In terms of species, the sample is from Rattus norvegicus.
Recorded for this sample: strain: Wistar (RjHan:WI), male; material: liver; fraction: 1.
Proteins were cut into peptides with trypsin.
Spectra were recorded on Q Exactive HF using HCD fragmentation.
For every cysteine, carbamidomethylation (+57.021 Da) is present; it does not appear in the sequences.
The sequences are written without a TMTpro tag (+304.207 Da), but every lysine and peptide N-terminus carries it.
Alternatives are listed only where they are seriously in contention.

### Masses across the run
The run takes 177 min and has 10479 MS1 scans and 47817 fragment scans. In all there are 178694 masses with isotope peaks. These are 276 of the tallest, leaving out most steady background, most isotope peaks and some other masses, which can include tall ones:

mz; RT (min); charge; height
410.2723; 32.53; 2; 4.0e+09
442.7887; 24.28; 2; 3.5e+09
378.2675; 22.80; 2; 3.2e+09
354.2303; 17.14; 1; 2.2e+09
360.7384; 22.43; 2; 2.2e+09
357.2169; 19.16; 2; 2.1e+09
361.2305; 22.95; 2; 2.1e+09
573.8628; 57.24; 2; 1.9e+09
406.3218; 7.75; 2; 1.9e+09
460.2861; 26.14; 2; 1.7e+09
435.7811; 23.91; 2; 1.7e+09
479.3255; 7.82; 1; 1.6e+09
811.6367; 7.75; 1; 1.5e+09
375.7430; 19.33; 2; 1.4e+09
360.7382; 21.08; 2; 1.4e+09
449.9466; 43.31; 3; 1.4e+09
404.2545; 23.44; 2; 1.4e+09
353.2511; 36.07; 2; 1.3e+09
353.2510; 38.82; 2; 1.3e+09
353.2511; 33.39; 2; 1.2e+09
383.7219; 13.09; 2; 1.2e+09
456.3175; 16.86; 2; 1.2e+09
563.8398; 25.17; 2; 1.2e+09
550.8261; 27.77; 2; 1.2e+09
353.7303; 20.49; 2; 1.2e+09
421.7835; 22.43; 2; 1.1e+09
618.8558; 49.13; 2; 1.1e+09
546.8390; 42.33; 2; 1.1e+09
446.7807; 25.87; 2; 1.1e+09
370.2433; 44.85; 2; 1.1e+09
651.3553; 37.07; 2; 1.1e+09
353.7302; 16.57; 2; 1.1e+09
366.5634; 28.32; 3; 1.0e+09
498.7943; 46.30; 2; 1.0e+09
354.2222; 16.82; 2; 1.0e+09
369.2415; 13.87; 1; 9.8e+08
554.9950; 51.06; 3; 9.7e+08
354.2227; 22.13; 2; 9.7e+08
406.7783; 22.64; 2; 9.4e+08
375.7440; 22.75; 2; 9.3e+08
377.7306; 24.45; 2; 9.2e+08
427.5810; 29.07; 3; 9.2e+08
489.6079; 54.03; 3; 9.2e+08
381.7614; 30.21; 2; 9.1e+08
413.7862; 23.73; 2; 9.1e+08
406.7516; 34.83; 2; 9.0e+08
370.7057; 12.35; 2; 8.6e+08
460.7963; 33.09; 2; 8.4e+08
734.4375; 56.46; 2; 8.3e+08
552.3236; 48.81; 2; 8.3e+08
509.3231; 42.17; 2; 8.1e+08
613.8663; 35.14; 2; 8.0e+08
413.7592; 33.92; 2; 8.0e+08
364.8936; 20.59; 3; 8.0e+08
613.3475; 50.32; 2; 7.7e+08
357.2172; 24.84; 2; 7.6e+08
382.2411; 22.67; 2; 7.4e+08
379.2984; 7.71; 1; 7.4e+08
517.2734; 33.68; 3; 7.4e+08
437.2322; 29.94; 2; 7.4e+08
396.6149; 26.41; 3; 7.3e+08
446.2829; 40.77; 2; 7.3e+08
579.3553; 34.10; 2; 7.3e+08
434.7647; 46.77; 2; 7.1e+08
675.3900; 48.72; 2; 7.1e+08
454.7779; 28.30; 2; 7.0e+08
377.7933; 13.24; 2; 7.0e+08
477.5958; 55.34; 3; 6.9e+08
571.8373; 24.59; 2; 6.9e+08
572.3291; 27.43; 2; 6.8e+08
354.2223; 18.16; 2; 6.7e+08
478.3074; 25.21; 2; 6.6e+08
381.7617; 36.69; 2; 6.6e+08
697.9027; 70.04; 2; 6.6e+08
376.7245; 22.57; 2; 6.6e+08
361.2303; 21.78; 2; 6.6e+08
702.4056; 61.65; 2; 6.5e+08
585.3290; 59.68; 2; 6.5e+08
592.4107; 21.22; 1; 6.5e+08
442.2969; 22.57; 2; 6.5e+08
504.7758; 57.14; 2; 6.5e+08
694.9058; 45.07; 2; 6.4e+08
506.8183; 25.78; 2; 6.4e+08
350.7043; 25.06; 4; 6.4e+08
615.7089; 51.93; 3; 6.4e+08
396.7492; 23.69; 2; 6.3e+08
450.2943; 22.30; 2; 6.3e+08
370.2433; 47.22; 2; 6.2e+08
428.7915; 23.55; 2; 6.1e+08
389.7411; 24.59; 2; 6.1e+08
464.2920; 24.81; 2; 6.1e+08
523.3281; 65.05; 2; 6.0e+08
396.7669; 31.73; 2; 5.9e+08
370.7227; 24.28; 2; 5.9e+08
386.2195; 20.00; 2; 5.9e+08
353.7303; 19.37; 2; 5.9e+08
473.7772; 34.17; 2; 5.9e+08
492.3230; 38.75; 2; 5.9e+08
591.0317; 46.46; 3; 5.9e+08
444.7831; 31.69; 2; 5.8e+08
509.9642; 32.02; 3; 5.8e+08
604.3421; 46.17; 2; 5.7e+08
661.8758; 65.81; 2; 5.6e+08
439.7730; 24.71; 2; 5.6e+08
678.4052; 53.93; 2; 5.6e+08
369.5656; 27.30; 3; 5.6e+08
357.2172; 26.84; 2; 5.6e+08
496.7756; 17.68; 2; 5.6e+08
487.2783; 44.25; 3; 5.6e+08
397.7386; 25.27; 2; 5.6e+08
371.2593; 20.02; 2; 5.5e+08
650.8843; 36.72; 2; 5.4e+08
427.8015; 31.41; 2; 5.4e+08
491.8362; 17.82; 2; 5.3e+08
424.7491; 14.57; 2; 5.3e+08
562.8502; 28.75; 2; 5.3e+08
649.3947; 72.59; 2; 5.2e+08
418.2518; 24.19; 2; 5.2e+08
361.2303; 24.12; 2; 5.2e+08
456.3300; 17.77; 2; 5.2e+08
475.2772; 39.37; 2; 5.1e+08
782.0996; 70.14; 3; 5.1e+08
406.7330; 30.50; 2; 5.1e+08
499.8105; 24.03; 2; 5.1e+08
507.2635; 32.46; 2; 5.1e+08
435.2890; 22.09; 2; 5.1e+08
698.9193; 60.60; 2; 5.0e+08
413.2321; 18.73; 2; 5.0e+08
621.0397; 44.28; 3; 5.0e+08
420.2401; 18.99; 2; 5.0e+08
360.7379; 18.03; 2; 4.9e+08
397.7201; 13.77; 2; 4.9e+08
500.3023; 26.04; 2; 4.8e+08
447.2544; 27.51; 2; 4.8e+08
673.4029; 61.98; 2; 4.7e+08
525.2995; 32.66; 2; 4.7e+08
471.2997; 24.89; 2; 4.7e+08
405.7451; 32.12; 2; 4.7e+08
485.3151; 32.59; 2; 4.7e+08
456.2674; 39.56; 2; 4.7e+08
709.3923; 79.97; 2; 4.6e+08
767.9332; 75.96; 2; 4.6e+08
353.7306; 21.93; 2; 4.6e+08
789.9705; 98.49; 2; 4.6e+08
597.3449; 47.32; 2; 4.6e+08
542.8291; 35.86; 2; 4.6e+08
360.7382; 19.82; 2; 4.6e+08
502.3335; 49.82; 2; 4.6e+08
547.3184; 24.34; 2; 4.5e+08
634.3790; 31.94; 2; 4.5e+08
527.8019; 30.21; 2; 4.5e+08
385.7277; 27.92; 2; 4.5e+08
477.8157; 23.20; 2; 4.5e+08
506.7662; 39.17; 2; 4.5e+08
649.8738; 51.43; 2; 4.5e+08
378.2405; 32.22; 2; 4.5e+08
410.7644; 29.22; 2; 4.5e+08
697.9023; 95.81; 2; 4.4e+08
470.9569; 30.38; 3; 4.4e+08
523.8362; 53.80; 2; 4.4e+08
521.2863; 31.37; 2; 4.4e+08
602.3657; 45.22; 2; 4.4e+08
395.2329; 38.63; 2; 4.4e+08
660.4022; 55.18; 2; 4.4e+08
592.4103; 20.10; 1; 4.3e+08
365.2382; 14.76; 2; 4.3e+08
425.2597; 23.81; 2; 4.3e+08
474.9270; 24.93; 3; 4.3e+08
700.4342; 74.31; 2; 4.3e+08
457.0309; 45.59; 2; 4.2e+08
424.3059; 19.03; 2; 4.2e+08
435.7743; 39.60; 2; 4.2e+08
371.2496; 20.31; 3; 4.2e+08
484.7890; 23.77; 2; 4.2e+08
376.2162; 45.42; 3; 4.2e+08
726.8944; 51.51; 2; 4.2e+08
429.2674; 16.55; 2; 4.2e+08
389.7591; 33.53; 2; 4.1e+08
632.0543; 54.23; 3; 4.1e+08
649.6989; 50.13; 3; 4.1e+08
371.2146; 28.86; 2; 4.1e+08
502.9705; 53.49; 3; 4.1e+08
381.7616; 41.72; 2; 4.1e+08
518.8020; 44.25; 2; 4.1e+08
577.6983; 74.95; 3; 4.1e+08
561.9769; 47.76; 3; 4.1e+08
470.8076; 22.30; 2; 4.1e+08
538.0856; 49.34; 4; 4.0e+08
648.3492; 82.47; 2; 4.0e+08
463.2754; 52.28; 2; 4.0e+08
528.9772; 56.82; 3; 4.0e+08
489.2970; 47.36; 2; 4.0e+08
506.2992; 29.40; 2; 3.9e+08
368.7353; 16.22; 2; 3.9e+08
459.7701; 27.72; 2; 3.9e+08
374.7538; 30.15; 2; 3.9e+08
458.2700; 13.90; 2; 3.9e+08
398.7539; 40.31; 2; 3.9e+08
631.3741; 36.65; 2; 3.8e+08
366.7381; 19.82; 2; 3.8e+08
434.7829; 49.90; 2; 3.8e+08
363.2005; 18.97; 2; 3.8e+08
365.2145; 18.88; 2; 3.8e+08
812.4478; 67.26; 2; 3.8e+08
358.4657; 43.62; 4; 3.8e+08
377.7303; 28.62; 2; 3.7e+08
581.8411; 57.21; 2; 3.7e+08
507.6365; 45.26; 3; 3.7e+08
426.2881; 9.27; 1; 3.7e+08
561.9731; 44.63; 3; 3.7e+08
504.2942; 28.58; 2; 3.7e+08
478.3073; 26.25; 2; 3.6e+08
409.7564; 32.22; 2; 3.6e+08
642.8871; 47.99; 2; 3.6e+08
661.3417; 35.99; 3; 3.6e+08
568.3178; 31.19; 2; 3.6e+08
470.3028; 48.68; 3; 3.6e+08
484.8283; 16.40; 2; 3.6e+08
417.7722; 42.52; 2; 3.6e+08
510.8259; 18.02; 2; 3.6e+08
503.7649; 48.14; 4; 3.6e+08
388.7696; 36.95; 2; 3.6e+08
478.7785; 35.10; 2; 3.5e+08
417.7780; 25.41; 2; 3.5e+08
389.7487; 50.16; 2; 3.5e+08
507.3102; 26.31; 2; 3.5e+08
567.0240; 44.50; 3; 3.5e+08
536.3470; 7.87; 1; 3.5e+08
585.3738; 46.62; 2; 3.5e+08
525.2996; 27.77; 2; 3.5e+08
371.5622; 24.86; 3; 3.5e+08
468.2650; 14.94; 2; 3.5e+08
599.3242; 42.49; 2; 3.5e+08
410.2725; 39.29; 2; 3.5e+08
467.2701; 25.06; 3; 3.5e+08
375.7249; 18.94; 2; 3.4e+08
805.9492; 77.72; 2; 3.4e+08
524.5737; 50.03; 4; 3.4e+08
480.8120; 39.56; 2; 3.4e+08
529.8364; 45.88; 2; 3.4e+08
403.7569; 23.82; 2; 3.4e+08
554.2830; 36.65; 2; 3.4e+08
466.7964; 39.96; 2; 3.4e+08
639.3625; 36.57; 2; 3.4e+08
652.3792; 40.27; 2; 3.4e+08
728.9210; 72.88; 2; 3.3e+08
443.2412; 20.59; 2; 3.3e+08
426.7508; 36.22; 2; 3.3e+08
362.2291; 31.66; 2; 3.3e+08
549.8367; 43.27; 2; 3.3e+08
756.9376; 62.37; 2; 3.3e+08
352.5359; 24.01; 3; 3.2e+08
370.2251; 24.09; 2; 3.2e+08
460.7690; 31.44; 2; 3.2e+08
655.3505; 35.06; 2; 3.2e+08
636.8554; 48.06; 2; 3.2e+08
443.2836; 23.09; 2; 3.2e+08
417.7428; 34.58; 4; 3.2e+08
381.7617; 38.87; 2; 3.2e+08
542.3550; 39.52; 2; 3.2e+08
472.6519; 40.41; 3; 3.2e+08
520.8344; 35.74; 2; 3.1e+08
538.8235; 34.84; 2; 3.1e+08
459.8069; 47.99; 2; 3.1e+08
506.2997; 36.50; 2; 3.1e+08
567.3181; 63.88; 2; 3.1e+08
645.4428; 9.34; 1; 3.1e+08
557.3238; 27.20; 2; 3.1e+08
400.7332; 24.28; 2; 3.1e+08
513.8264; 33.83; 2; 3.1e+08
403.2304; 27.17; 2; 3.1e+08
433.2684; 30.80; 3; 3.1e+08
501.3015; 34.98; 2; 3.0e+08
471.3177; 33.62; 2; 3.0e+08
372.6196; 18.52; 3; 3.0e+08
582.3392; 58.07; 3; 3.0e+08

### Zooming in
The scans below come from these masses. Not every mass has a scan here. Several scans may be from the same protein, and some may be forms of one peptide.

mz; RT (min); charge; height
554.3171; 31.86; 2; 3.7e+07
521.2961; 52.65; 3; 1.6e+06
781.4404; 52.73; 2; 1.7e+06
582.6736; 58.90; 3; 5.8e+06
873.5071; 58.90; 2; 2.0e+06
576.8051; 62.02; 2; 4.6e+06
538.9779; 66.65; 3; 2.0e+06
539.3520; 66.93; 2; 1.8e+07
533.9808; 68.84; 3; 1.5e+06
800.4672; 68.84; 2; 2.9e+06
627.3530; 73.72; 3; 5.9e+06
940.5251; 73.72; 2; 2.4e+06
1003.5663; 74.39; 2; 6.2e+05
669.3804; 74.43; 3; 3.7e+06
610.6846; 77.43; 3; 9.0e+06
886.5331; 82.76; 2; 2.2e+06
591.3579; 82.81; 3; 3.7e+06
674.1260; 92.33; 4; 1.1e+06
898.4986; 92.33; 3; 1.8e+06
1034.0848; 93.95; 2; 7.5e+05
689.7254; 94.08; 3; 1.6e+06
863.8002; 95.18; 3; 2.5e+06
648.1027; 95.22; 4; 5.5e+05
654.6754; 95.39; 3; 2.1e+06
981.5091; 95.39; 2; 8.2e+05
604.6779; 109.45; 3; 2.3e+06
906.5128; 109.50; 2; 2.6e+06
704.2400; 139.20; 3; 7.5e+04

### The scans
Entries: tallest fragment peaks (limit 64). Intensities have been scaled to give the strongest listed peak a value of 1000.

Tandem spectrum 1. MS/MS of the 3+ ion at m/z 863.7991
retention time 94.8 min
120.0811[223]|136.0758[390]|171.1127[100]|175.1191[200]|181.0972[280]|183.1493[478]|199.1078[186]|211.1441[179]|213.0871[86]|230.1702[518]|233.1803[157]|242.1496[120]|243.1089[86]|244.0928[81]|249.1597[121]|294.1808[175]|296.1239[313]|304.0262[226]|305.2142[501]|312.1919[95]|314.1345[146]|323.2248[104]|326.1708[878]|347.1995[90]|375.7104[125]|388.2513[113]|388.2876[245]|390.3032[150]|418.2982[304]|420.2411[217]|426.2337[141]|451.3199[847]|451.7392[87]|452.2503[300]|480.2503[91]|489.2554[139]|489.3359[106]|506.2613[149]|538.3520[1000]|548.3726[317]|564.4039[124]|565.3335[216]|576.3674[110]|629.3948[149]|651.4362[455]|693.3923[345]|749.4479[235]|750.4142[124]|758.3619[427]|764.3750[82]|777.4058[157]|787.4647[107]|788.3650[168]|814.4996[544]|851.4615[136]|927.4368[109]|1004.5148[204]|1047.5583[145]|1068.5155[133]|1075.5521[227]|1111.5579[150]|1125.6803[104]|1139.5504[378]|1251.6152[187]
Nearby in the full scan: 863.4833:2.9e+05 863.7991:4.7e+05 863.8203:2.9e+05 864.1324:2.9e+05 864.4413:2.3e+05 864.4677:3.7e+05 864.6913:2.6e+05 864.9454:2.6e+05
Peak identities:
mz,ion
451.32,y1+ +K
538.35,y2+ +S
651.44,y3+ +L
814.50,y4+ +Y
1125.68,y7+ +PTI
452.25,b1+ +M(ox)
565.33,b2+ +L
693.39,b3+ +Q
750.41,b4+ +G
851.46,b5+ +T
1068.52,b7+ +CG
1139.55,b8+ +A
1004.51,y16-NH3++
629.39,b3-CH4SO+
787.46,b5-CH4SO+
1075.55,b8-CH4SO+
1111.56,a8+
294.18,int. PTI-H2O
296.12,int. DPT-H2O
312.19,int. PTI
314.13,int. DPT
326.17,int. PID
136.08,imm Y
305.21,intact tag
Possible peptides:
* M(ox)LQGTCGAPIDPTIYLSK (confident)

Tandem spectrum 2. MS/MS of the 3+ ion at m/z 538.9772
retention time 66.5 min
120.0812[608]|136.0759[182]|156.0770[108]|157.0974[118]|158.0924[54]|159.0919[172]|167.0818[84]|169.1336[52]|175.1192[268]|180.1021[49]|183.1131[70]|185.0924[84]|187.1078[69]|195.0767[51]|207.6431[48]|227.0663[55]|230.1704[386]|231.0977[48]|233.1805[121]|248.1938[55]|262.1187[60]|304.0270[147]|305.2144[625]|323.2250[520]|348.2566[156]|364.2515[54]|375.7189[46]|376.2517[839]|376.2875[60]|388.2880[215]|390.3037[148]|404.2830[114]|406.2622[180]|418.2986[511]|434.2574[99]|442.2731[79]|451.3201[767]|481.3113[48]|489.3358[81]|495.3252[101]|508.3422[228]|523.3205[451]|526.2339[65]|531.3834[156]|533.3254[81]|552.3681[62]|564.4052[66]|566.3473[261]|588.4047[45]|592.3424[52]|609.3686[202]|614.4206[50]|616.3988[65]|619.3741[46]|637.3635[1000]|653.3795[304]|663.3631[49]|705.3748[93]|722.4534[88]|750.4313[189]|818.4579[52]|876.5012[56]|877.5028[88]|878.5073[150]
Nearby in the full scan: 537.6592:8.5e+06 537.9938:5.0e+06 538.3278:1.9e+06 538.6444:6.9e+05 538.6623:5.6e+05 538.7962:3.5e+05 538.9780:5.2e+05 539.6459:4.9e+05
Peak identities:
mz,ion
451.32,y1+ +K
566.35,y2+ +D
653.38,y3+ +S
750.43,y4+ +P
375.72,y4++
376.25,b1+ +A
523.32,b2+ +F
637.36,b3+ +N
348.26,a1+
495.33,a2+
609.37,a3+
157.10,int. PS-CO
167.08,int. PS-H2O
185.09,int. PS
262.12,int. FN
120.08,imm F
305.21,intact tag
Possible peptides:
* AFNINPSDK as its M+1 isotope (confident)

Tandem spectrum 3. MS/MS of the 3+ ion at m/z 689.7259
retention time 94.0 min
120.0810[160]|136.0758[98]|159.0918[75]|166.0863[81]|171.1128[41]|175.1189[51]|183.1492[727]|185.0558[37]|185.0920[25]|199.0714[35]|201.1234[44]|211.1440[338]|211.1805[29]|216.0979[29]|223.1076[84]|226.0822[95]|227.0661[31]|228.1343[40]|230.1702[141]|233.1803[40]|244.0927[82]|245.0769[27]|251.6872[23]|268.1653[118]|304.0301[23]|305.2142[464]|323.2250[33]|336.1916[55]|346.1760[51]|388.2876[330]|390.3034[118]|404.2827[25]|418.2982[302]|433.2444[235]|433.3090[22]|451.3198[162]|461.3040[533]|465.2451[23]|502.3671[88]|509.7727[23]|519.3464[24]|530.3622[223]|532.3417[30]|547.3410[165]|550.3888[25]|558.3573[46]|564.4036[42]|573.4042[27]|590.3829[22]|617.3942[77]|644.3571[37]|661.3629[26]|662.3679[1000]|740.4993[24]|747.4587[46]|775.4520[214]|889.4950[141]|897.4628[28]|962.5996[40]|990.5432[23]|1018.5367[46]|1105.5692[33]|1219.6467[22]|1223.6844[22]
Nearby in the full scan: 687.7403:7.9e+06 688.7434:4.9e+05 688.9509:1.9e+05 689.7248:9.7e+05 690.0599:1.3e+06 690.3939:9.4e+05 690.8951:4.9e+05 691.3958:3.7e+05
Peak identities:
mz,ion
166.09,y1+ +F
223.11,y2+ +G
336.19,y3+ +L
433.24,y4+ +P
962.60,y6+ +PK
418.30,b1+ +L
547.34,b2+ +E
662.37,b3+ +D
775.45,b4+ +I
889.50,b5+ +N
1018.54,b6+ +E
1105.57,b7+ +S
644.36,b3-H2O+
390.30,a1+
519.35,a2+
747.46,a4+
990.54,a6+
268.17,int. PLG
617.39,int. SPK
740.50,int. PKPL
120.08,imm F
305.21,intact tag
Possible peptides:
* LEDINESPKPLGF (confident)

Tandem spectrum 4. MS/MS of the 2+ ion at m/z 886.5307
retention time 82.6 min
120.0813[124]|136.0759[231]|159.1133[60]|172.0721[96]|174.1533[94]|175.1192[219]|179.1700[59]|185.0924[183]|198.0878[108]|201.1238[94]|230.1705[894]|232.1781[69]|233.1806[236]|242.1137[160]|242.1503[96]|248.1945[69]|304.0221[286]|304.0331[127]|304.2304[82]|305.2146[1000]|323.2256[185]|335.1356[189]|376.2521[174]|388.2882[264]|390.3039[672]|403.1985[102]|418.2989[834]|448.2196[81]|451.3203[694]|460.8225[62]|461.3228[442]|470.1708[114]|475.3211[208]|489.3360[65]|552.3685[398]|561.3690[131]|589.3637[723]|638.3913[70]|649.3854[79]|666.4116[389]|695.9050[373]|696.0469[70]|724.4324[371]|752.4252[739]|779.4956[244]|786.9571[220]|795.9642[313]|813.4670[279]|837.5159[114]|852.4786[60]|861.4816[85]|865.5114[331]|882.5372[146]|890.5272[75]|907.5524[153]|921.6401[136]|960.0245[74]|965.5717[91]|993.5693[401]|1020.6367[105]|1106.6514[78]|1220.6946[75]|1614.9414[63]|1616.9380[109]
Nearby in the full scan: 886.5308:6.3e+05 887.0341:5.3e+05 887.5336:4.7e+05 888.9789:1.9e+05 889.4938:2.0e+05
Peak identities:
mz,ion
451.32,y1+ +K
552.37,y2+ +T
666.41,y3+ +N
779.50,y4+ +L
907.55,y5+ +Q
1020.64,y6+ +L
418.30,b1+ +I
475.32,b2+ +G
589.36,b3+ +N
752.43,b4+ +Y
865.51,b5+ +L
993.57,b6+ +Q
1106.65,b7+ +L
1220.69,b8+ +N
890.53,y5-NH3+
390.30,a1+
561.37,a3+
724.43,a4+
837.52,a5+
965.57,a6+
172.07,int. GN
242.15,int. LQ
335.14,int. GNY
448.22,int. GNYL
136.08,imm Y
305.21,intact tag
Possible peptides:
* IGNYLQLNTK (confident)

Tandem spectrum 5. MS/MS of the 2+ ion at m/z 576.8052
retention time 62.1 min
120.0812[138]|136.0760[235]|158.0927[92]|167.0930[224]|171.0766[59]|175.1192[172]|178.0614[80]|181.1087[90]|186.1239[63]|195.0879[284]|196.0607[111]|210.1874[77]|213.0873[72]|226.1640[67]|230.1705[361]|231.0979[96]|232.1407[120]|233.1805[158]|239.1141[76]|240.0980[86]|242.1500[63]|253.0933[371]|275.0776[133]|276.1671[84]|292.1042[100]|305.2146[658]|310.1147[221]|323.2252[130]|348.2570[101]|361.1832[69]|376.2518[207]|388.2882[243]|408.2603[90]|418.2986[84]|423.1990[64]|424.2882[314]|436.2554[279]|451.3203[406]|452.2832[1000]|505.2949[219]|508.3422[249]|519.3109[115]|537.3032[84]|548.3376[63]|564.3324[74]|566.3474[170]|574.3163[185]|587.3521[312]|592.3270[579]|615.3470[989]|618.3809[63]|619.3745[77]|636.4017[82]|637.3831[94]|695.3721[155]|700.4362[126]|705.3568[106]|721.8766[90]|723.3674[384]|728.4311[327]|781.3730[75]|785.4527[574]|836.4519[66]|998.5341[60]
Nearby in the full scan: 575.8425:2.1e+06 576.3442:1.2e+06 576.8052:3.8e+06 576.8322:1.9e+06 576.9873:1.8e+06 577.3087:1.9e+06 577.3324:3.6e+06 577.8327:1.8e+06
Peak identities:
mz,ion
231.10,y2+ +DP
452.28,b1+ +F
615.35,b2+ +Y
728.43,b3+ +I
785.45,b4+ +G
213.09,y2-H2O+
424.29,a1+
587.35,a2+
700.44,a3+
310.11,int. GHD
423.20,int. IGHD
120.08,imm F
136.08,imm Y
305.21,intact tag
Possible peptides:
* FYIGHDP (fairly confident)
Probably co-isolated: AESMLQQADK [z=3] - y1+ 451.32, b2+ 505.29, y2+ 566.35, b3+ 592.33, y3+ 637.38, b4+ 723.37, b5+ 836.45

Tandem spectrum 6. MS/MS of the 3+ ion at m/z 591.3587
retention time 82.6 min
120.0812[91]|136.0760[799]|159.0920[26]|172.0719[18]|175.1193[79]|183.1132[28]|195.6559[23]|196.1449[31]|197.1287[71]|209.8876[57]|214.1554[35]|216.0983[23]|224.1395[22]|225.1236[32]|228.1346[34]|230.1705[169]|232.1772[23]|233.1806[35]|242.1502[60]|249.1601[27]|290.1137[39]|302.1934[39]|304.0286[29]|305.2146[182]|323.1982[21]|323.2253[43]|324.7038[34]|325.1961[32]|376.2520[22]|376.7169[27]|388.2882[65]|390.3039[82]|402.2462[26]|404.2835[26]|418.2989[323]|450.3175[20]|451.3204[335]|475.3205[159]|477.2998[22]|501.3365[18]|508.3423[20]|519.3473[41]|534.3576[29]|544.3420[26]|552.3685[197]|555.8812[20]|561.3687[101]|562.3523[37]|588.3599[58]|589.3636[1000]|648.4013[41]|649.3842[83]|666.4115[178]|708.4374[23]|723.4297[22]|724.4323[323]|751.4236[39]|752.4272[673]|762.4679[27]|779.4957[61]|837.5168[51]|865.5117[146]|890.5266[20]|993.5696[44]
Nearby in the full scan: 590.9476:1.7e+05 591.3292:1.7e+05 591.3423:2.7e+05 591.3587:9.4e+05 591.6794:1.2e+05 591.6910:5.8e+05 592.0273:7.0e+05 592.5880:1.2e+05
Same neutral mass as scan 4, at another charge and at about the same time. Recurring here: scan 4's b3+, b4+, b5+, b6+, y1+, y2+, y3+ and y4+.
Peak identities:
mz,ion
451.32,y1+ +K
552.37,y2+ +T
666.41,y3+ +N
779.50,y4+ +L
418.30,b1+ +I
475.32,b2+ +G
589.36,b3+ +N
752.43,b4+ +Y
865.51,b5+ +L
993.57,b6+ +Q
534.36,y2-H2O+
648.40,y3-H2O+
324.70,y3-H2O++
325.20,y3-NH3++
762.47,y4-NH3+
890.53,y5-NH3+
390.30,a1+
561.37,a3+
724.43,a4+
837.52,a5+
172.07,int. GN
214.16,int. LQ-CO
216.10,int. NT
228.13,int. LN
242.15,int. LQ
136.08,imm Y
305.21,intact tag
Possible peptides:
* IGNYLQLNTK (confident)

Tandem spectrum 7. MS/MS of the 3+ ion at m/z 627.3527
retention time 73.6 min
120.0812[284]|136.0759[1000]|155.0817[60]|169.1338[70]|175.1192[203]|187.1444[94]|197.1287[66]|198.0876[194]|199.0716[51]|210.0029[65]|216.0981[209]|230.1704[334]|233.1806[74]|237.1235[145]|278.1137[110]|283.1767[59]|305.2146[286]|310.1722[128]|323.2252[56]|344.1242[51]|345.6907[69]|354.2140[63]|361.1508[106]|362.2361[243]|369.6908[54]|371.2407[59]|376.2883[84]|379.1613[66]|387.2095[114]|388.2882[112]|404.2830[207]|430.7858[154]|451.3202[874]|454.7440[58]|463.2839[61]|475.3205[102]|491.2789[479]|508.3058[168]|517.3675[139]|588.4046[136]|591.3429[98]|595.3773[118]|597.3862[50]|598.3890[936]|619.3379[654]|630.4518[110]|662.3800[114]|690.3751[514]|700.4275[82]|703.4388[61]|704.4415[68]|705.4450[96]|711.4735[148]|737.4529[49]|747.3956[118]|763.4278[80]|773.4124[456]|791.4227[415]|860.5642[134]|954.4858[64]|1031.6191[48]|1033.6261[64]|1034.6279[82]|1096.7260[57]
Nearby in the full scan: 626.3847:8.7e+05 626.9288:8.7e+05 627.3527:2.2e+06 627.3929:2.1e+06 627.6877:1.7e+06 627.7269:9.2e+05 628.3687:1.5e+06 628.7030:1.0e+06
Peak identities:
mz,ion
451.32,y1+ +K
598.39,y2+ +F
711.47,y3+ +L
362.24,b1+ +G
491.28,b2+ +E
619.34,b3+ +Q
690.38,b4+ +A
791.42,b5+ +T
954.49,b6+ +Y
773.41,b5-H2O+
463.28,a2+
591.34,a3+
662.38,a4+
763.43,a5+
198.09,int. NT-H2O
216.10,int. NT
278.11,int. YN
361.15,int. TYN-H2O
379.16,int. TYN
120.08,imm F
136.08,imm Y
305.21,intact tag
Possible peptides:
* GEQATYNTLFK (confident)

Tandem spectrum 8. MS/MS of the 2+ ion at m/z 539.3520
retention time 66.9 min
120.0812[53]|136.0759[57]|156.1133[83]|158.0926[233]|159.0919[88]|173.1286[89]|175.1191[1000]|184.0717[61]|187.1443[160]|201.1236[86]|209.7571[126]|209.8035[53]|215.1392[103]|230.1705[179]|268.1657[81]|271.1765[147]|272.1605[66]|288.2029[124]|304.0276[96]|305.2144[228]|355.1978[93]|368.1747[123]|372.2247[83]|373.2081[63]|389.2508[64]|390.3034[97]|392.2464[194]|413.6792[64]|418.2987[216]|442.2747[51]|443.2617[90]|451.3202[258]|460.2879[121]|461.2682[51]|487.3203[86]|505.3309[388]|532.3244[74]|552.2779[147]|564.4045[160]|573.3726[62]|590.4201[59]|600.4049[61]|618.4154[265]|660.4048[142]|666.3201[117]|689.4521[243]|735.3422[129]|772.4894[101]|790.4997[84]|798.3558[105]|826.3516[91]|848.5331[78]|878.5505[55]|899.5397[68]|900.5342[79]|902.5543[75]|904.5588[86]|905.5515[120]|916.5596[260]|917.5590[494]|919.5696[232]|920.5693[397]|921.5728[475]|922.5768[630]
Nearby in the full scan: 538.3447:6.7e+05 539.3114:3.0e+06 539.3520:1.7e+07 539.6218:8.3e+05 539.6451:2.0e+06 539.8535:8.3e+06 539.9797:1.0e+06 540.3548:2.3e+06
Peak identities:
mz,ion
175.12,y1+ +R
288.20,y2+ +L
389.25,y3+ +T
460.29,y4+ +A
573.37,y5+ +I
660.40,y6+ +S
418.30,b1+ +L
505.33,b2+ +S
618.42,b3+ +I
689.45,b4+ +A
790.50,b5+ +T
158.09,y1-NH3+
271.18,y2-NH3+
372.22,y3-NH3+
442.27,y4-H2O+
443.26,y4-NH3+
487.32,b2-H2O+
600.40,b3-H2O+
772.49,b5-H2O+
390.30,a1+
590.42,a3+
272.16,int. SIA
373.21,int. SIAT
305.21,intact tag
Possible peptides:
* LSIATLR (confident)

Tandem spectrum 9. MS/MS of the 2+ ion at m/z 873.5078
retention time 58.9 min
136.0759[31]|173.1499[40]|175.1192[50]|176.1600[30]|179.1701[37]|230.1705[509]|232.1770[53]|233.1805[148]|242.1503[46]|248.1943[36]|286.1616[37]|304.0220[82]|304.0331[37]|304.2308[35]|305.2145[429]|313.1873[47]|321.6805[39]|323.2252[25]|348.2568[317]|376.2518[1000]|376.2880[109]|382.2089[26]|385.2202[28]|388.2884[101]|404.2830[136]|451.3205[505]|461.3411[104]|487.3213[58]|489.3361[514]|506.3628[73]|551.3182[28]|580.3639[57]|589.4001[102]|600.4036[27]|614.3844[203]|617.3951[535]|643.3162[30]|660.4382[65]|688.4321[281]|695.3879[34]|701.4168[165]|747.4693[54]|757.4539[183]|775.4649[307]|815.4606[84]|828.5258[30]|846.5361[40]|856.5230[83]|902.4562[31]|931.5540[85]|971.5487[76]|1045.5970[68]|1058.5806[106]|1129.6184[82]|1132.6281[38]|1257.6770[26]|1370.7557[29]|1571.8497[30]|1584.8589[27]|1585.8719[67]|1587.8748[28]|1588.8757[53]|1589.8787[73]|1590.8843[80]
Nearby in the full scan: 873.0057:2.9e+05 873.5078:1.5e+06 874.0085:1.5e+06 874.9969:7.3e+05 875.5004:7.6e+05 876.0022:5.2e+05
Peak identities:
mz,ion
451.32,y1+ +K
614.38,y2+ +Y
701.42,y3+ +S
815.46,y4+ +N
971.55,y6+ +VG
1058.58,y7+ +S
1129.62,y8+ +A
1257.68,y9+ +Q
1370.76,y10+ +L
376.25,b1+ +A
489.34,b2+ +L
617.40,b3+ +Q
688.43,b4+ +A
775.46,b5+ +S
931.55,b7+ +VG
1045.60,b8+ +N
1132.63,b9+ +S
757.45,b5-H2O+
856.52,b6-H2O+
348.26,a1+
461.34,a2+
589.40,a3+
660.44,a4+
747.47,a5+
242.15,int. LQ
313.19,int. LQA
136.08,imm Y
305.21,intact tag
Possible peptides:
* ALQASVGNSYK (confident)

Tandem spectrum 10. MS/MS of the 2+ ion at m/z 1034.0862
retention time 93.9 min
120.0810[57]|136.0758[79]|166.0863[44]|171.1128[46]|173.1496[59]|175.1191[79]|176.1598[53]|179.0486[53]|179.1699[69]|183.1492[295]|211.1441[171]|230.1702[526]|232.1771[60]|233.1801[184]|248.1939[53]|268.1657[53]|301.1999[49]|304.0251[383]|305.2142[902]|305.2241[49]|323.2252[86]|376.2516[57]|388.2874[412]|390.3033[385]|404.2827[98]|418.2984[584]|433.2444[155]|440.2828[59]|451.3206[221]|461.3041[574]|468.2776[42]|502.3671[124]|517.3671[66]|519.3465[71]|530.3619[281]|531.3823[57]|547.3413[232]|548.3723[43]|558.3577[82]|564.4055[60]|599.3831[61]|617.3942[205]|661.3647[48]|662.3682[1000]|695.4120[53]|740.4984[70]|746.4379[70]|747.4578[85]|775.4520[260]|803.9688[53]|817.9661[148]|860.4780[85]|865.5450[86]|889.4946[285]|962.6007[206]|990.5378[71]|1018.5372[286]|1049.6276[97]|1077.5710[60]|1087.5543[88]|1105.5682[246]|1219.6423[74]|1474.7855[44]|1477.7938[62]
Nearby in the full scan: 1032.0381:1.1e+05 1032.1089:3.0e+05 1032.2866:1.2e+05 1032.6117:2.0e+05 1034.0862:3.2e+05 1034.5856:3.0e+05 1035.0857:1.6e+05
The same neutral mass as scan 3, in a different charge state and at about the same time. The peaks in common include scan 3's b3+, b4+, b5+, b6+, b7+, y1+, y4+ and y6+.
Peak identities:
mz,ion
166.09,y1+ +F
433.24,y4+ +PLG
865.55,y5+ +K
962.60,y6+ +P
1049.63,y7+ +S
418.30,b1+ +L
547.34,b2+ +E
662.37,b3+ +D
775.45,b4+ +I
889.49,b5+ +N
1018.54,b6+ +E
1105.57,b7+ +S
817.97,b9++ +PK
1087.55,b7-H2O+
390.30,a1+
519.35,a2+
747.46,a4+
990.54,a6+
1077.57,a7+
268.17,int. PLG
599.38,int. SPK-H2O
617.39,int. SPK
740.50,int. PKPL
746.44,int. ESPK
120.08,imm F
305.21,intact tag
Possible peptides:
* LEDINESPKPLGF (confident)

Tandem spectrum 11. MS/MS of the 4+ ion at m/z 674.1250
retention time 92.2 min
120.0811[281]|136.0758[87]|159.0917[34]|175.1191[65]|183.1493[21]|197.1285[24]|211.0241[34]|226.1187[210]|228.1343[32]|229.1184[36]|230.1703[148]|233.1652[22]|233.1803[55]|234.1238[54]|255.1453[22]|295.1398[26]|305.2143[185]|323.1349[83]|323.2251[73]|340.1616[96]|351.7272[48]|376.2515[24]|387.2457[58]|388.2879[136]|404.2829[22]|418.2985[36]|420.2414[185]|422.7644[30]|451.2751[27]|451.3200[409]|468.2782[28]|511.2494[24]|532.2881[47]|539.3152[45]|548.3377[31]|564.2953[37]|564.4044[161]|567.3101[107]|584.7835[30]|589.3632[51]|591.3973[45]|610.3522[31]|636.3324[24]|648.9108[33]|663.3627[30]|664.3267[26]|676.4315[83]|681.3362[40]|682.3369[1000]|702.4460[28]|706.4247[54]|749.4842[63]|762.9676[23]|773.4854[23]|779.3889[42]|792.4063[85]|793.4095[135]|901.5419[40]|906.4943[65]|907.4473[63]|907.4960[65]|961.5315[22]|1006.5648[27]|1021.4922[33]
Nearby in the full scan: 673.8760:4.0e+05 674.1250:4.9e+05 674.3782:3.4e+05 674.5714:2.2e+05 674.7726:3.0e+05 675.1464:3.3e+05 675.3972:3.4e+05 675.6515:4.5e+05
Peak identities:
mz,ion
451.32,y1+ +K
564.40,y2+ +L
749.48,y4+ +GQ
591.40,y5++ +K
648.91,y6++ +D
706.42,y7++ +D
762.97,y8++ +L
420.24,b1+ +D
567.31,b2+ +F
682.34,b3+ +D
779.39,b4+ +P
907.45,b5+ +Q
1021.49,b6+ +N
664.33,b3-H2O+
539.32,a2+
226.12,int. PQ
229.12,int. LD
340.16,int. PQN
548.34,int. DK
663.36,int. DDK
120.08,imm F
305.21,intact tag
Possible peptides:
* DFDPQNFLDDKGQLK as its M+1 isotope (confident)

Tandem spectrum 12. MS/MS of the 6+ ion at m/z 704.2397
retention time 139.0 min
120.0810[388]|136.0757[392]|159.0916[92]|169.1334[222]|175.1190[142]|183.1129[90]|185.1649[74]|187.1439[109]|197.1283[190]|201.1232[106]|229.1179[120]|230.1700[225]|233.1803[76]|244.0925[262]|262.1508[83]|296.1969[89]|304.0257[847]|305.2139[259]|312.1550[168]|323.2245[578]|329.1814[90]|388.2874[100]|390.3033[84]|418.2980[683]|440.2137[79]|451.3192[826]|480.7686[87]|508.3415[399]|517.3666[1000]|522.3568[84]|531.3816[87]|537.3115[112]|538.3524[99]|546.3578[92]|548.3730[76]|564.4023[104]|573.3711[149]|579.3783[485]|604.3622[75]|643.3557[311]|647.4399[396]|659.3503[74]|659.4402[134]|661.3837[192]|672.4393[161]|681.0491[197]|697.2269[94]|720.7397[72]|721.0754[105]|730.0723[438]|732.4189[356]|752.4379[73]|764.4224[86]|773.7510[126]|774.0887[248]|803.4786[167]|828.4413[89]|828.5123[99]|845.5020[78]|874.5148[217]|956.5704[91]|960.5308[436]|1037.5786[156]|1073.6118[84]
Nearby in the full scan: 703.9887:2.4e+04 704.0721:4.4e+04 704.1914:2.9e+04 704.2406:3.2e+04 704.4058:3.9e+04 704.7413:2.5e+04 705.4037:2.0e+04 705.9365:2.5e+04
Peak identities: no assignments
Possible peptides: none found

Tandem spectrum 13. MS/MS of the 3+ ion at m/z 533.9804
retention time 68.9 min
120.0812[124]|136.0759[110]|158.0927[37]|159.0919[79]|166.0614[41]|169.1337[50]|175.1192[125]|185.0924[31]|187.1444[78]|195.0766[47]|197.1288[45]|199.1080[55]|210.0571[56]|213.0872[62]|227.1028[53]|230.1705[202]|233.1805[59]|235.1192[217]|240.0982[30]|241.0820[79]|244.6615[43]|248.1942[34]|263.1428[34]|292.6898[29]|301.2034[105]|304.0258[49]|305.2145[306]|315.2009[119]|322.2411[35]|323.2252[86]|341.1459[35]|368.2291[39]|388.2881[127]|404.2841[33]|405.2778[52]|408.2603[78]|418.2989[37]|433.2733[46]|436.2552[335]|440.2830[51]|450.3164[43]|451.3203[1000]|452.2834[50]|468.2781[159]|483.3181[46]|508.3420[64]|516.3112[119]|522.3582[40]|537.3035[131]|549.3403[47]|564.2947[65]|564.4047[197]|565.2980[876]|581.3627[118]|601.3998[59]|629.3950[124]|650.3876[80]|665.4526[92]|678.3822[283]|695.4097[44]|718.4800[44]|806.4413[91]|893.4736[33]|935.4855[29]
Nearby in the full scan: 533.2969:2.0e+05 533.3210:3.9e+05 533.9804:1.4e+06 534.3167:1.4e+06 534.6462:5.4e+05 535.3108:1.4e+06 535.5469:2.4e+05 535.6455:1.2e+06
Peak identities:
mz,ion
451.32,y1+ +K
564.40,y2+ +I
665.45,y3+ +T
436.26,b1+ +M
565.30,b2+ +E
678.38,b3+ +L
806.44,b4+ +Q
935.49,b5+ +E
408.26,a1+
537.30,a2+
650.39,a3+
305.21,intact tag
Possible peptides:
* MELQETIK (confident)

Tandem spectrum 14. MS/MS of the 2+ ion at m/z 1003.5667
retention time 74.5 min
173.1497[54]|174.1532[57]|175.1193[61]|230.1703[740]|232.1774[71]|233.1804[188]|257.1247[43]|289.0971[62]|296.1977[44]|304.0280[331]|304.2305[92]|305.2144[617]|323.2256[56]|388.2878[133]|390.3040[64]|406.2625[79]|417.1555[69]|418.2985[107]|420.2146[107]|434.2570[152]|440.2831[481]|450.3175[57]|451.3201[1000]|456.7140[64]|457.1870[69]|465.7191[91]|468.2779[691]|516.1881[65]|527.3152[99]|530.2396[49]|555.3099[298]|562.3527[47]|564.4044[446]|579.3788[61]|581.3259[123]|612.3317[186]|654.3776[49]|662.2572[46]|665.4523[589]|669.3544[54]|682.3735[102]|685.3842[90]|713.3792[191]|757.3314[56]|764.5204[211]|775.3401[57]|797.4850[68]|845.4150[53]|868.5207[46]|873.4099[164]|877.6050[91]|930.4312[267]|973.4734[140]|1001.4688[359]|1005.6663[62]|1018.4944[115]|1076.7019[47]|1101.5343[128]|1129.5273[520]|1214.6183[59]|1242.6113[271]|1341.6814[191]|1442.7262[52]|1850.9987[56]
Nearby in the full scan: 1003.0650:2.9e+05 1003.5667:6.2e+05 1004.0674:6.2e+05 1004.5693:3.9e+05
Peak identities:
mz,ion
451.32,y1+ +K
564.40,y2+ +L
665.45,y3+ +T
764.52,y4+ +V
877.61,y5+ +L
1005.67,y6+ +Q
1076.70,y7+ +A
468.28,b1+ +Y
555.31,b2+ +S
612.33,b3+ +G
713.38,b4+ +T
873.41,b5+ +C
930.43,b6+ +G
1001.47,b7+ +A
1129.53,b8+ +Q
1242.61,b9+ +L
1341.68,b10+ +V
1442.73,b11+ +T
440.28,a1+
527.32,a2+
685.38,a4+
845.42,a5+
973.47,a7+
1101.53,a8+
1214.62,a9+
257.12,int. GAQ
289.10,int. CGA
417.16,int. CGAQ
305.21,intact tag
Possible peptides:
* YSGTCGAQLVTLK (confident)

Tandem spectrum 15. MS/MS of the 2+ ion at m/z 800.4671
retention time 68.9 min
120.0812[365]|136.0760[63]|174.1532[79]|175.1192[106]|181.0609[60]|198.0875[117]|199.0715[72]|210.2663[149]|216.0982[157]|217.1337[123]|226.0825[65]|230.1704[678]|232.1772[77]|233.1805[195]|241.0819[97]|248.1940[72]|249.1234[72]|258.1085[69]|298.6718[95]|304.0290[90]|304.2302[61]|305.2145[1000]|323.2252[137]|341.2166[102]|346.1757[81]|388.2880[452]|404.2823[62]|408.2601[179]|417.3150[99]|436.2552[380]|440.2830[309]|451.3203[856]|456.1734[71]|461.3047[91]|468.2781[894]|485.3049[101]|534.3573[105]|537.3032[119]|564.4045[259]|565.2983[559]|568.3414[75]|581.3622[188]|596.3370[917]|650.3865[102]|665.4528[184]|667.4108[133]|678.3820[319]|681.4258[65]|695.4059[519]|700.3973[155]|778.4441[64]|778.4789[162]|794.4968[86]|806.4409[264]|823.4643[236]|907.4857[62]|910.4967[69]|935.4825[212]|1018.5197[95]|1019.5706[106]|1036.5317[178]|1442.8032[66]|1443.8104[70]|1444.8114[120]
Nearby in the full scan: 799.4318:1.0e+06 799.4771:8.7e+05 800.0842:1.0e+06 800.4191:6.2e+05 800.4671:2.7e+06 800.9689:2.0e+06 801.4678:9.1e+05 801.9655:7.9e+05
The same neutral mass as scan 13, in a different charge state and at about the same time. Shared peaks include scan 13's b1+, b2+, b3+, b4+, b5+, y1+, y2+ and y3+.
Peak identities:
mz,ion
451.32,y1+ +K
564.40,y2+ +I
665.45,y3+ +T
794.50,y4+ +E
436.26,b1+ +M
565.30,b2+ +E
678.38,b3+ +L
806.44,b4+ +Q
935.48,b5+ +E
1036.53,b6+ +T
1018.52,b6-H2O+
408.26,a1+
537.30,a2+
650.39,a3+
778.44,a4+
907.49,a5+
305.21,intact tag
Possible peptides:
* MELQETIK (confident)

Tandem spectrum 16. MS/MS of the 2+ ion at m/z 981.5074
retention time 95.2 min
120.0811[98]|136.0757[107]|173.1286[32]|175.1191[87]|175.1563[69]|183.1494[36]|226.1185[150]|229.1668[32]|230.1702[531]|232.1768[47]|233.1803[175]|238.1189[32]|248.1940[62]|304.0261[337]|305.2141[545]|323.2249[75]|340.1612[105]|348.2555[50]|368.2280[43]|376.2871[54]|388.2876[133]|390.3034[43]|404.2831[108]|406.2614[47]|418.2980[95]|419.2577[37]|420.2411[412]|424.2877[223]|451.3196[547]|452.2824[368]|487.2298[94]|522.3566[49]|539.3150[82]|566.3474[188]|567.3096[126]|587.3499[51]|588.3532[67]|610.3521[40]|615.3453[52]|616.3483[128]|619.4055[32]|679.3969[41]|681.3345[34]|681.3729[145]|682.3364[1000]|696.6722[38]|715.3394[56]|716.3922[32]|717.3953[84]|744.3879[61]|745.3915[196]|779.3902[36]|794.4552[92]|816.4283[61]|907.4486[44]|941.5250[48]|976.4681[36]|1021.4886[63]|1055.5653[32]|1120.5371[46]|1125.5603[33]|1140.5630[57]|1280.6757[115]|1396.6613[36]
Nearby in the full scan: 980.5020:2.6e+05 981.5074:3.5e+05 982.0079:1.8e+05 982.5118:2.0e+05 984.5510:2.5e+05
Peak identities:
mz,ion
451.32,y1+ +K
566.35,y2+ +D
681.37,y3+ +D
794.46,y4+ +L
941.53,y5+ +F
1055.57,y6+ +N
1280.68,y8+ +PQ
420.24,b1+ +D
567.31,b2+ +F
682.34,b3+ +D
779.39,b4+ +P
907.45,b5+ +Q
1021.49,b6+ +N
1396.66,b9+ +FLD
539.32,a2+
340.16,int. PQN
487.23,int. PQNF
715.34,int. PQNFLD
120.08,imm F
305.21,intact tag
Possible peptides:
* DFDPQNFLDDK (confident)

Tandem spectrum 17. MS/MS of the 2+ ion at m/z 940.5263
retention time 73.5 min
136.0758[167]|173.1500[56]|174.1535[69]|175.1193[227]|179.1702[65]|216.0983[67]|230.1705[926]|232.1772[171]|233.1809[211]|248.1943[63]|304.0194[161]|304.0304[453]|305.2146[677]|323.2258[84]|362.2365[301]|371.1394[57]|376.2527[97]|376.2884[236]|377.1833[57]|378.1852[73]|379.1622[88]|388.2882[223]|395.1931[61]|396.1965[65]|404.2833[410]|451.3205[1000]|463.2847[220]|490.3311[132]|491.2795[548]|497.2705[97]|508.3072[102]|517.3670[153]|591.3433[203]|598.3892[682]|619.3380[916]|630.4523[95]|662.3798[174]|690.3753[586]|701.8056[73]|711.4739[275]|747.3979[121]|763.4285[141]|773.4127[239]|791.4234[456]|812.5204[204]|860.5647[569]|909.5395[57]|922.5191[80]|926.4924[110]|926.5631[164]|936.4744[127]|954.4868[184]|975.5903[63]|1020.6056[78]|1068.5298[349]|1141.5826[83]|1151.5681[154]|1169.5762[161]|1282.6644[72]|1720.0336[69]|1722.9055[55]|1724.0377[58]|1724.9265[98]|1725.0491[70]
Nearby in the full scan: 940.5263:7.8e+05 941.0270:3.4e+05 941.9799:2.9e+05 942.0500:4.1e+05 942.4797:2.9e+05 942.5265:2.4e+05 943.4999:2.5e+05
The same neutral mass as scan 7, at another charge and at about the same time. Recurring here: scan 7's b2+, b3+, b4+, b5+, b6+, y1+, y2+ and y3+.
Peak identities:
mz,ion
451.32,y1+ +K
598.39,y2+ +F
711.47,y3+ +L
812.52,y4+ +T
926.56,y5+ +N
362.24,b1+ +G
491.28,b2+ +E
619.34,b3+ +Q
690.38,b4+ +A
791.42,b5+ +T
954.49,b6+ +Y
1068.53,b7+ +N
1169.58,b8+ +T
1282.66,b9+ +L
909.54,y5-NH3+
773.41,b5-H2O+
936.47,b6-H2O+
1151.57,b8-H2O+
463.28,a2+
591.34,a3+
662.38,a4+
763.43,a5+
926.49,a6+
1141.58,a8+
216.10,int. NT
379.16,int. TYN
136.08,imm Y
305.21,intact tag
Possible peptides:
* GEQATYNTLFK (confident)

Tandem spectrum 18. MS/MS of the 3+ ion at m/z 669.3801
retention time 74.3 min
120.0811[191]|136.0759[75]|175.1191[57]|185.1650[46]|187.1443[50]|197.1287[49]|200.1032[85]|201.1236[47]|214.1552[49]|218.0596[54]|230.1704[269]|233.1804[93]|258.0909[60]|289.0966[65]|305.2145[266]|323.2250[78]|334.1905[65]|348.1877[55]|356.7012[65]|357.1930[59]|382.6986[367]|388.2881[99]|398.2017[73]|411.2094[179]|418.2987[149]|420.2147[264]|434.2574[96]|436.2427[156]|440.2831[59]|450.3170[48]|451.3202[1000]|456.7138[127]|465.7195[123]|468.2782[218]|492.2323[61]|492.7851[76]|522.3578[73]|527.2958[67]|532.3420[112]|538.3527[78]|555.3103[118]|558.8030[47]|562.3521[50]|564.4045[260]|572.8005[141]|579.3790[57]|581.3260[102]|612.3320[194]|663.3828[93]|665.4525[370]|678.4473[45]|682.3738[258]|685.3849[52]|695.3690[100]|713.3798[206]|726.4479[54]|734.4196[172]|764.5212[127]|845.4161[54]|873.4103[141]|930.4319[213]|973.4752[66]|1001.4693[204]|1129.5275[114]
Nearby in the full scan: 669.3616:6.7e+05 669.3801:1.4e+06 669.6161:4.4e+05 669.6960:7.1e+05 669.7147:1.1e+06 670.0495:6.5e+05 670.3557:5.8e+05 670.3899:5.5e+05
Same neutral mass as scan 14, in a different charge state and at about the same time. Shared peaks include that scan's b5+, b6+, b7+, b8+, y1+, y2+, y3+ and y4+.
Peak identities:
mz,ion
451.32,y1+ +K
564.40,y2+ +L
665.45,y3+ +T
764.52,y4+ +V
468.28,b1+ +Y
555.31,b2+ +S
612.33,b3+ +G
713.38,b4+ +T
873.41,b5+ +C
930.43,b6+ +G
1001.47,b7+ +A
1129.53,b8+ +Q
695.37,b4-H2O+
440.28,a1+
685.38,a4+
845.42,a5+
973.48,a7+
663.38,prec-H2O+++
200.10,int. AQ
201.12,int. VT
218.06,int. CG
289.10,int. CGA
136.08,imm Y
305.21,intact tag
Possible peptides:
* YSGTCGAQLVTLK (confident)

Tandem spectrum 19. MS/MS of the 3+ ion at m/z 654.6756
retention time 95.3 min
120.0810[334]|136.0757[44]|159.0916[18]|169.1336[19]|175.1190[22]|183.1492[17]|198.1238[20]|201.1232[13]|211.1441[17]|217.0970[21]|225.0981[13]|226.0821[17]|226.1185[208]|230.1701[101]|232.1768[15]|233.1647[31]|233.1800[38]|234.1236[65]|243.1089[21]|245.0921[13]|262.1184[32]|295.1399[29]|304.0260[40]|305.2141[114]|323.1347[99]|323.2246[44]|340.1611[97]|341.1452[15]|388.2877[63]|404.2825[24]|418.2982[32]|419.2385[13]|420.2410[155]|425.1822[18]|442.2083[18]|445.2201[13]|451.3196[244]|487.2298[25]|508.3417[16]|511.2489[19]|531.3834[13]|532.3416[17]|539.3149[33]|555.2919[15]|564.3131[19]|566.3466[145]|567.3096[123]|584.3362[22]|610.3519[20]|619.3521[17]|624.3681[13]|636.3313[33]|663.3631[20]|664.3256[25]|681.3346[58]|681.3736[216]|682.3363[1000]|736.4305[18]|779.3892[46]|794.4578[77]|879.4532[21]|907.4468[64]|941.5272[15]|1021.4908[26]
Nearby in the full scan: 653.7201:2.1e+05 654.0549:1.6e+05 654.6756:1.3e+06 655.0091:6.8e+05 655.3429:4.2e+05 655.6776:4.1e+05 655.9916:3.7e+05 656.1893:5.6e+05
Same neutral mass as scan 16, in a different charge state and at about the same time. Recurring here: scan 16's b4+, b5+, b6+, y1+, y2+, y3+, y4+ and y5+.
Peak identities:
mz,ion
451.32,y1+ +K
566.35,y2+ +D
681.37,y3+ +D
794.46,y4+ +L
941.53,y5+ +F
420.24,b1+ +D
567.31,b2+ +F
682.34,b3+ +D
779.39,b4+ +P
907.45,b5+ +Q
1021.49,b6+ +N
663.36,y3-H2O+
664.33,b3-H2O+
539.31,a2+
879.45,a5+
198.12,int. PQ-CO
226.12,int. PQ
234.12,int. NF-CO
243.11,int. QN
262.12,int. NF
340.16,int. PQN
341.15,int. DPQ
487.23,int. PQNF
120.08,imm F
305.21,intact tag
Possible peptides:
* DFDPQNFLDDK (confident)

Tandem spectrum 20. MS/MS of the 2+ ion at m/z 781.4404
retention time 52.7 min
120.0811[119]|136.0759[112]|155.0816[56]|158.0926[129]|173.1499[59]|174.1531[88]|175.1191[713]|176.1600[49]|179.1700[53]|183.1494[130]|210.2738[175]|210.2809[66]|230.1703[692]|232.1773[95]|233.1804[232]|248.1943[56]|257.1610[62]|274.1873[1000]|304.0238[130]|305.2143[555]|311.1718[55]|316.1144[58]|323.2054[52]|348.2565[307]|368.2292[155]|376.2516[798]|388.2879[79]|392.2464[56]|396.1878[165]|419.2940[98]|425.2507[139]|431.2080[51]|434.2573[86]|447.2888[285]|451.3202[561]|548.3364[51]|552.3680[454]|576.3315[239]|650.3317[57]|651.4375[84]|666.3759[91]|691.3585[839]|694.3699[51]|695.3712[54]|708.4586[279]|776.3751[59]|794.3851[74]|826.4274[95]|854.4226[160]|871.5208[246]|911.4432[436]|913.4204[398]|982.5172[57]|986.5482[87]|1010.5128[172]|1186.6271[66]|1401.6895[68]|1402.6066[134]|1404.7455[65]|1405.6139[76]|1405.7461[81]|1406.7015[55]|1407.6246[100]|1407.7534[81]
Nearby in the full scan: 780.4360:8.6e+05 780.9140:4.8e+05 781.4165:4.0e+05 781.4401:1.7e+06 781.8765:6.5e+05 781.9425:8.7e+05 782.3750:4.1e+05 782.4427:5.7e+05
Peak identities:
mz,ion
451.32,y1+ +K
552.37,y2+ +T
651.44,y3+ +V
708.46,y4+ +G
871.52,y5+ +Y
986.55,y6+ +D
1186.63,y8+ +AE
376.25,b1+ +A
447.29,b2+ +A
576.33,b3+ +E
691.36,b4+ +D
854.42,b5+ +Y
911.44,b6+ +G
1010.51,b7+ +V
348.26,a1+
419.29,a2+
548.34,a3+
826.43,a5+
982.52,a7+
316.11,int. AED
136.08,imm Y
305.21,intact tag
Possible peptides:
* AAEDYGVTK (confident)

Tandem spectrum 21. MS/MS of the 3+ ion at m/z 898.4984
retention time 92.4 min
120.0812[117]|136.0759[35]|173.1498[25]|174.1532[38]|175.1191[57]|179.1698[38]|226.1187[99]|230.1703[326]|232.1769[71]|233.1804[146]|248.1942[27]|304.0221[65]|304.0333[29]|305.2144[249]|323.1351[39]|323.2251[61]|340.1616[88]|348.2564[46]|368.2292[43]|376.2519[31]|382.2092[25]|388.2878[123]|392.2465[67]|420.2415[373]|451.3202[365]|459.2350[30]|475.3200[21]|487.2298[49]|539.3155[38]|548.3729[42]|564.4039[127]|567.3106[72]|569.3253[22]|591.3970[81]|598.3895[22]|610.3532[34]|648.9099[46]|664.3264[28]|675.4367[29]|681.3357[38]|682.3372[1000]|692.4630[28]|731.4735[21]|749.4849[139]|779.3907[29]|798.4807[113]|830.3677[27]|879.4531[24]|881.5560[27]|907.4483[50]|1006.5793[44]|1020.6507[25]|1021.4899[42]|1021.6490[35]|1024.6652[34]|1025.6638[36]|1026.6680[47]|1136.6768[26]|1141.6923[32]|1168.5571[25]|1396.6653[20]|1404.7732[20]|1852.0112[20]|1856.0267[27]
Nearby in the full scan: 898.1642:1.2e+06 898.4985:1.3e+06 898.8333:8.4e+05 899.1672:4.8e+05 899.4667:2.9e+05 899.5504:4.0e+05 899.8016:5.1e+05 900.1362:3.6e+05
Peak identities:
mz,ion
451.32,y1+ +K
564.40,y2+ +L
692.46,y3+ +Q
749.48,y4+ +G
591.40,y5++ +K
648.91,y6++ +D
420.24,b1+ +D
567.31,b2+ +F
682.34,b3+ +D
779.39,b4+ +P
907.45,b5+ +Q
1021.49,b6+ +N
1168.56,b7+ +F
1396.67,b9+ +LD
675.44,y3-NH3+
731.47,y4-H2O+
664.33,b3-H2O+
392.25,a1+
539.32,a2+
879.45,a5+
226.12,int. PQ
340.16,int. PQN
487.23,int. PQNF
120.08,imm F
305.21,intact tag
Possible peptides:
* DFDPQNFLDDKGQLK as its M+1 isotope (confident)

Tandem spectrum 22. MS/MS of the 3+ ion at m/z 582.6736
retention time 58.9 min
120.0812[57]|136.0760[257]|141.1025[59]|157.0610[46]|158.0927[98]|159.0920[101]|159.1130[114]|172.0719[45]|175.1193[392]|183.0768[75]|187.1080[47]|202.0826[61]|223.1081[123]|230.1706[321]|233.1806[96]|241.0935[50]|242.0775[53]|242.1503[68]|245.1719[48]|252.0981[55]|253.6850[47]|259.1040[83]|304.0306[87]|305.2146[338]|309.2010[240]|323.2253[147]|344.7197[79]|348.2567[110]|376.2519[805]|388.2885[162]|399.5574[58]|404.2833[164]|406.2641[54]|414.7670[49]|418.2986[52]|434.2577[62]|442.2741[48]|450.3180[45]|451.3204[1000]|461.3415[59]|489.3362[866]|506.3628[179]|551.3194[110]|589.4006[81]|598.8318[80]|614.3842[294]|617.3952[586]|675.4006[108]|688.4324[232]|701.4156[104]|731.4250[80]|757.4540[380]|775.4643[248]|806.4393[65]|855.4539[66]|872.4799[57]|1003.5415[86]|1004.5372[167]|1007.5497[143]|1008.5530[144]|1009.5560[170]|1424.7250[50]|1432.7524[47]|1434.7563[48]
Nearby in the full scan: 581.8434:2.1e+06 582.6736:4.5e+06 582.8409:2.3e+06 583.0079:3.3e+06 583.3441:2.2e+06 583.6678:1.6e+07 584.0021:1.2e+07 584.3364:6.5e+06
Same neutral mass as scan 9, in a different charge state and at about the same time. Shared peaks include that scan's b1+, b2+, b3+, b4+, b5+, y1+, y2+ and y3+.
Peak identities:
mz,ion
451.32,y1+ +K
614.38,y2+ +Y
701.42,y3+ +S
872.48,y5+ +GN
376.25,b1+ +A
489.34,b2+ +L
617.40,b3+ +Q
688.43,b4+ +A
775.46,b5+ +S
855.45,y5-NH3+
757.45,b5-H2O+
348.26,a1+
461.34,a2+
589.40,a3+
159.11,int. SV-CO
172.07,int. GN
187.11,int. SV
202.08,int. NS
241.09,int. GNS-H2O
242.15,int. LQ
259.10,int. GNS
136.08,imm Y
305.21,intact tag
Possible peptides:
* ALQASVGNSYK (confident)

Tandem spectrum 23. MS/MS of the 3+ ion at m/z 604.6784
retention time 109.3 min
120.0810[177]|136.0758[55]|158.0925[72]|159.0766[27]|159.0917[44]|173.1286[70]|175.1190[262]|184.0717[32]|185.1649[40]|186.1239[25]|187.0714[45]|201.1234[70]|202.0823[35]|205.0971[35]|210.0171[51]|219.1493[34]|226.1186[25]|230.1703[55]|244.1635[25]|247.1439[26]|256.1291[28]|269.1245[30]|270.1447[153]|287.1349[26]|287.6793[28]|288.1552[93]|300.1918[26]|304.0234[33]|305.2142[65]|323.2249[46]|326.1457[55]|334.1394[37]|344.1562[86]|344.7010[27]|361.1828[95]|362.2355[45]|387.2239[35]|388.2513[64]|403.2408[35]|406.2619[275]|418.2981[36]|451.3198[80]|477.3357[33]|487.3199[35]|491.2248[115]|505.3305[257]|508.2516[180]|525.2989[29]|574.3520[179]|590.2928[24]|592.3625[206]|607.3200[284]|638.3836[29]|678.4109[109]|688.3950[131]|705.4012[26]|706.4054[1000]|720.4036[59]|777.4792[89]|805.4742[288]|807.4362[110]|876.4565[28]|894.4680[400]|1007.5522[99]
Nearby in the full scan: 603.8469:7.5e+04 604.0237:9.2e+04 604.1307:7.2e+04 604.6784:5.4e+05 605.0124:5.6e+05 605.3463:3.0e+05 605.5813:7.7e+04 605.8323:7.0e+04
Peak identities:
mz,ion
175.12,y1+ +R
361.18,y3+ +GE
508.25,y4+ +F
607.32,y5+ +V
720.40,y6+ +I
807.44,y7+ +S
894.47,y8+ +S
1007.55,y9+ +I
406.26,b1+ +T
505.33,b2+ +V
592.36,b3+ +S
706.41,b4+ +N
805.47,b5+ +V
158.09,y1-NH3+
287.13,y2-NH3+
344.16,y3-NH3+
491.22,y4-NH3+
590.29,y5-NH3+
876.46,y8-H2O+
487.32,b2-H2O+
574.35,b3-H2O+
688.40,b4-H2O+
477.34,a2+
678.41,a4+
777.48,a5+
159.08,int. GE-CO
173.13,int. IS-CO
184.07,int. SN-H2O
187.07,int. GE
201.12,int. IS
202.08,int. SN
205.10,int. FG
219.15,int. VF-CO
247.14,int. VF
270.14,int. ISS-H2O
288.16,int. ISS
300.19,int. VIS
334.14,int. FGE
387.22,int. VISS
120.08,imm F
305.21,intact tag
Possible peptides:
* TVSNVISSIVFGER (confident)

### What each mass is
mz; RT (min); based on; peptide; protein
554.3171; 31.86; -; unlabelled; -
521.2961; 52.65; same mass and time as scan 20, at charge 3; AAEDYGVTK; Tagln
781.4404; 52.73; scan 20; AAEDYGVTK; Tagln
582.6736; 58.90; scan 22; ALQASVGNSYK; Lamp1
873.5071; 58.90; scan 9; ALQASVGNSYK; Lamp1
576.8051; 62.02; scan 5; FYIGHDP; Ndufa6
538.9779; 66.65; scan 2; AFNINPSDK as its M+1 isotope; Lamp1
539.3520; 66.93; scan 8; LSIATLR; Cyp2a1
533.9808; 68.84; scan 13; MELQETIK; Ndufa6
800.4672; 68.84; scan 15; MELQETIK; Ndufa6
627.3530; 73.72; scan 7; GEQATYNTLFK; Cyp2a1
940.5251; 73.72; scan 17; GEQATYNTLFK; Cyp2a1
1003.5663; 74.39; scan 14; YSGTCGAQLVTLK; Lamp1
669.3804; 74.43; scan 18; YSGTCGAQLVTLK; Lamp1
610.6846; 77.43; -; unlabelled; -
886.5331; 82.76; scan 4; IGNYLQLNTK; Cyp2a1
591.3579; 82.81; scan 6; IGNYLQLNTK; Cyp2a1
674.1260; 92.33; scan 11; DFDPQNFLDDKGQLK as its M+1 isotope; Cyp2a1
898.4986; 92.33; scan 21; DFDPQNFLDDKGQLK as its M+1 isotope; Cyp2a1
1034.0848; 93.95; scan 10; LEDINESPKPLGF; Cyp2a1
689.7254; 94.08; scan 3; LEDINESPKPLGF; Cyp2a1
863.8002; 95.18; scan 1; M(ox)LQGTCGAPIDPTIYLSK; Cyp2a1
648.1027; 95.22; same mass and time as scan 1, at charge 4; M(ox)LQGTCGAPIDPTIYLSK; Cyp2a1
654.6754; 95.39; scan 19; DFDPQNFLDDK; Cyp2a1
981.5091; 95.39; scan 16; DFDPQNFLDDK; Cyp2a1
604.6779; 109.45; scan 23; TVSNVISSIVFGER; Cyp2a1
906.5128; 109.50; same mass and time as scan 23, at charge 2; TVSNVISSIVFGER; Cyp2a1
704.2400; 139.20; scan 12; unlabelled; -

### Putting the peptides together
- Scans 1, 3, 4, 6, 7, 8, 10, 11, 16, 17, 19, 21 and 23: 8 peptides of Cytochrome P450 2A1 (Cyp2a1, P11711). These scans cover residues 42-51, 101-111, 129-135, 158-189, 408-422 and 466-478 of its 492 residues.
- Scans 2, 9, 14, 18 and 22: 3 peptides of Lysosome-associated membrane glycoprotein 1 (Lamp1, P14562). These scans cover residues 247-268 and 317-327 of its 407 residues.
- Scans 5, 13 and 15: 2 peptides of NADH dehydrogenase [ubiquinone] 1 alpha subcomplex subunit 6 (Ndufa6, D4A3V2). These scans cover residues 90-97 and 124-130 of its 130 residues.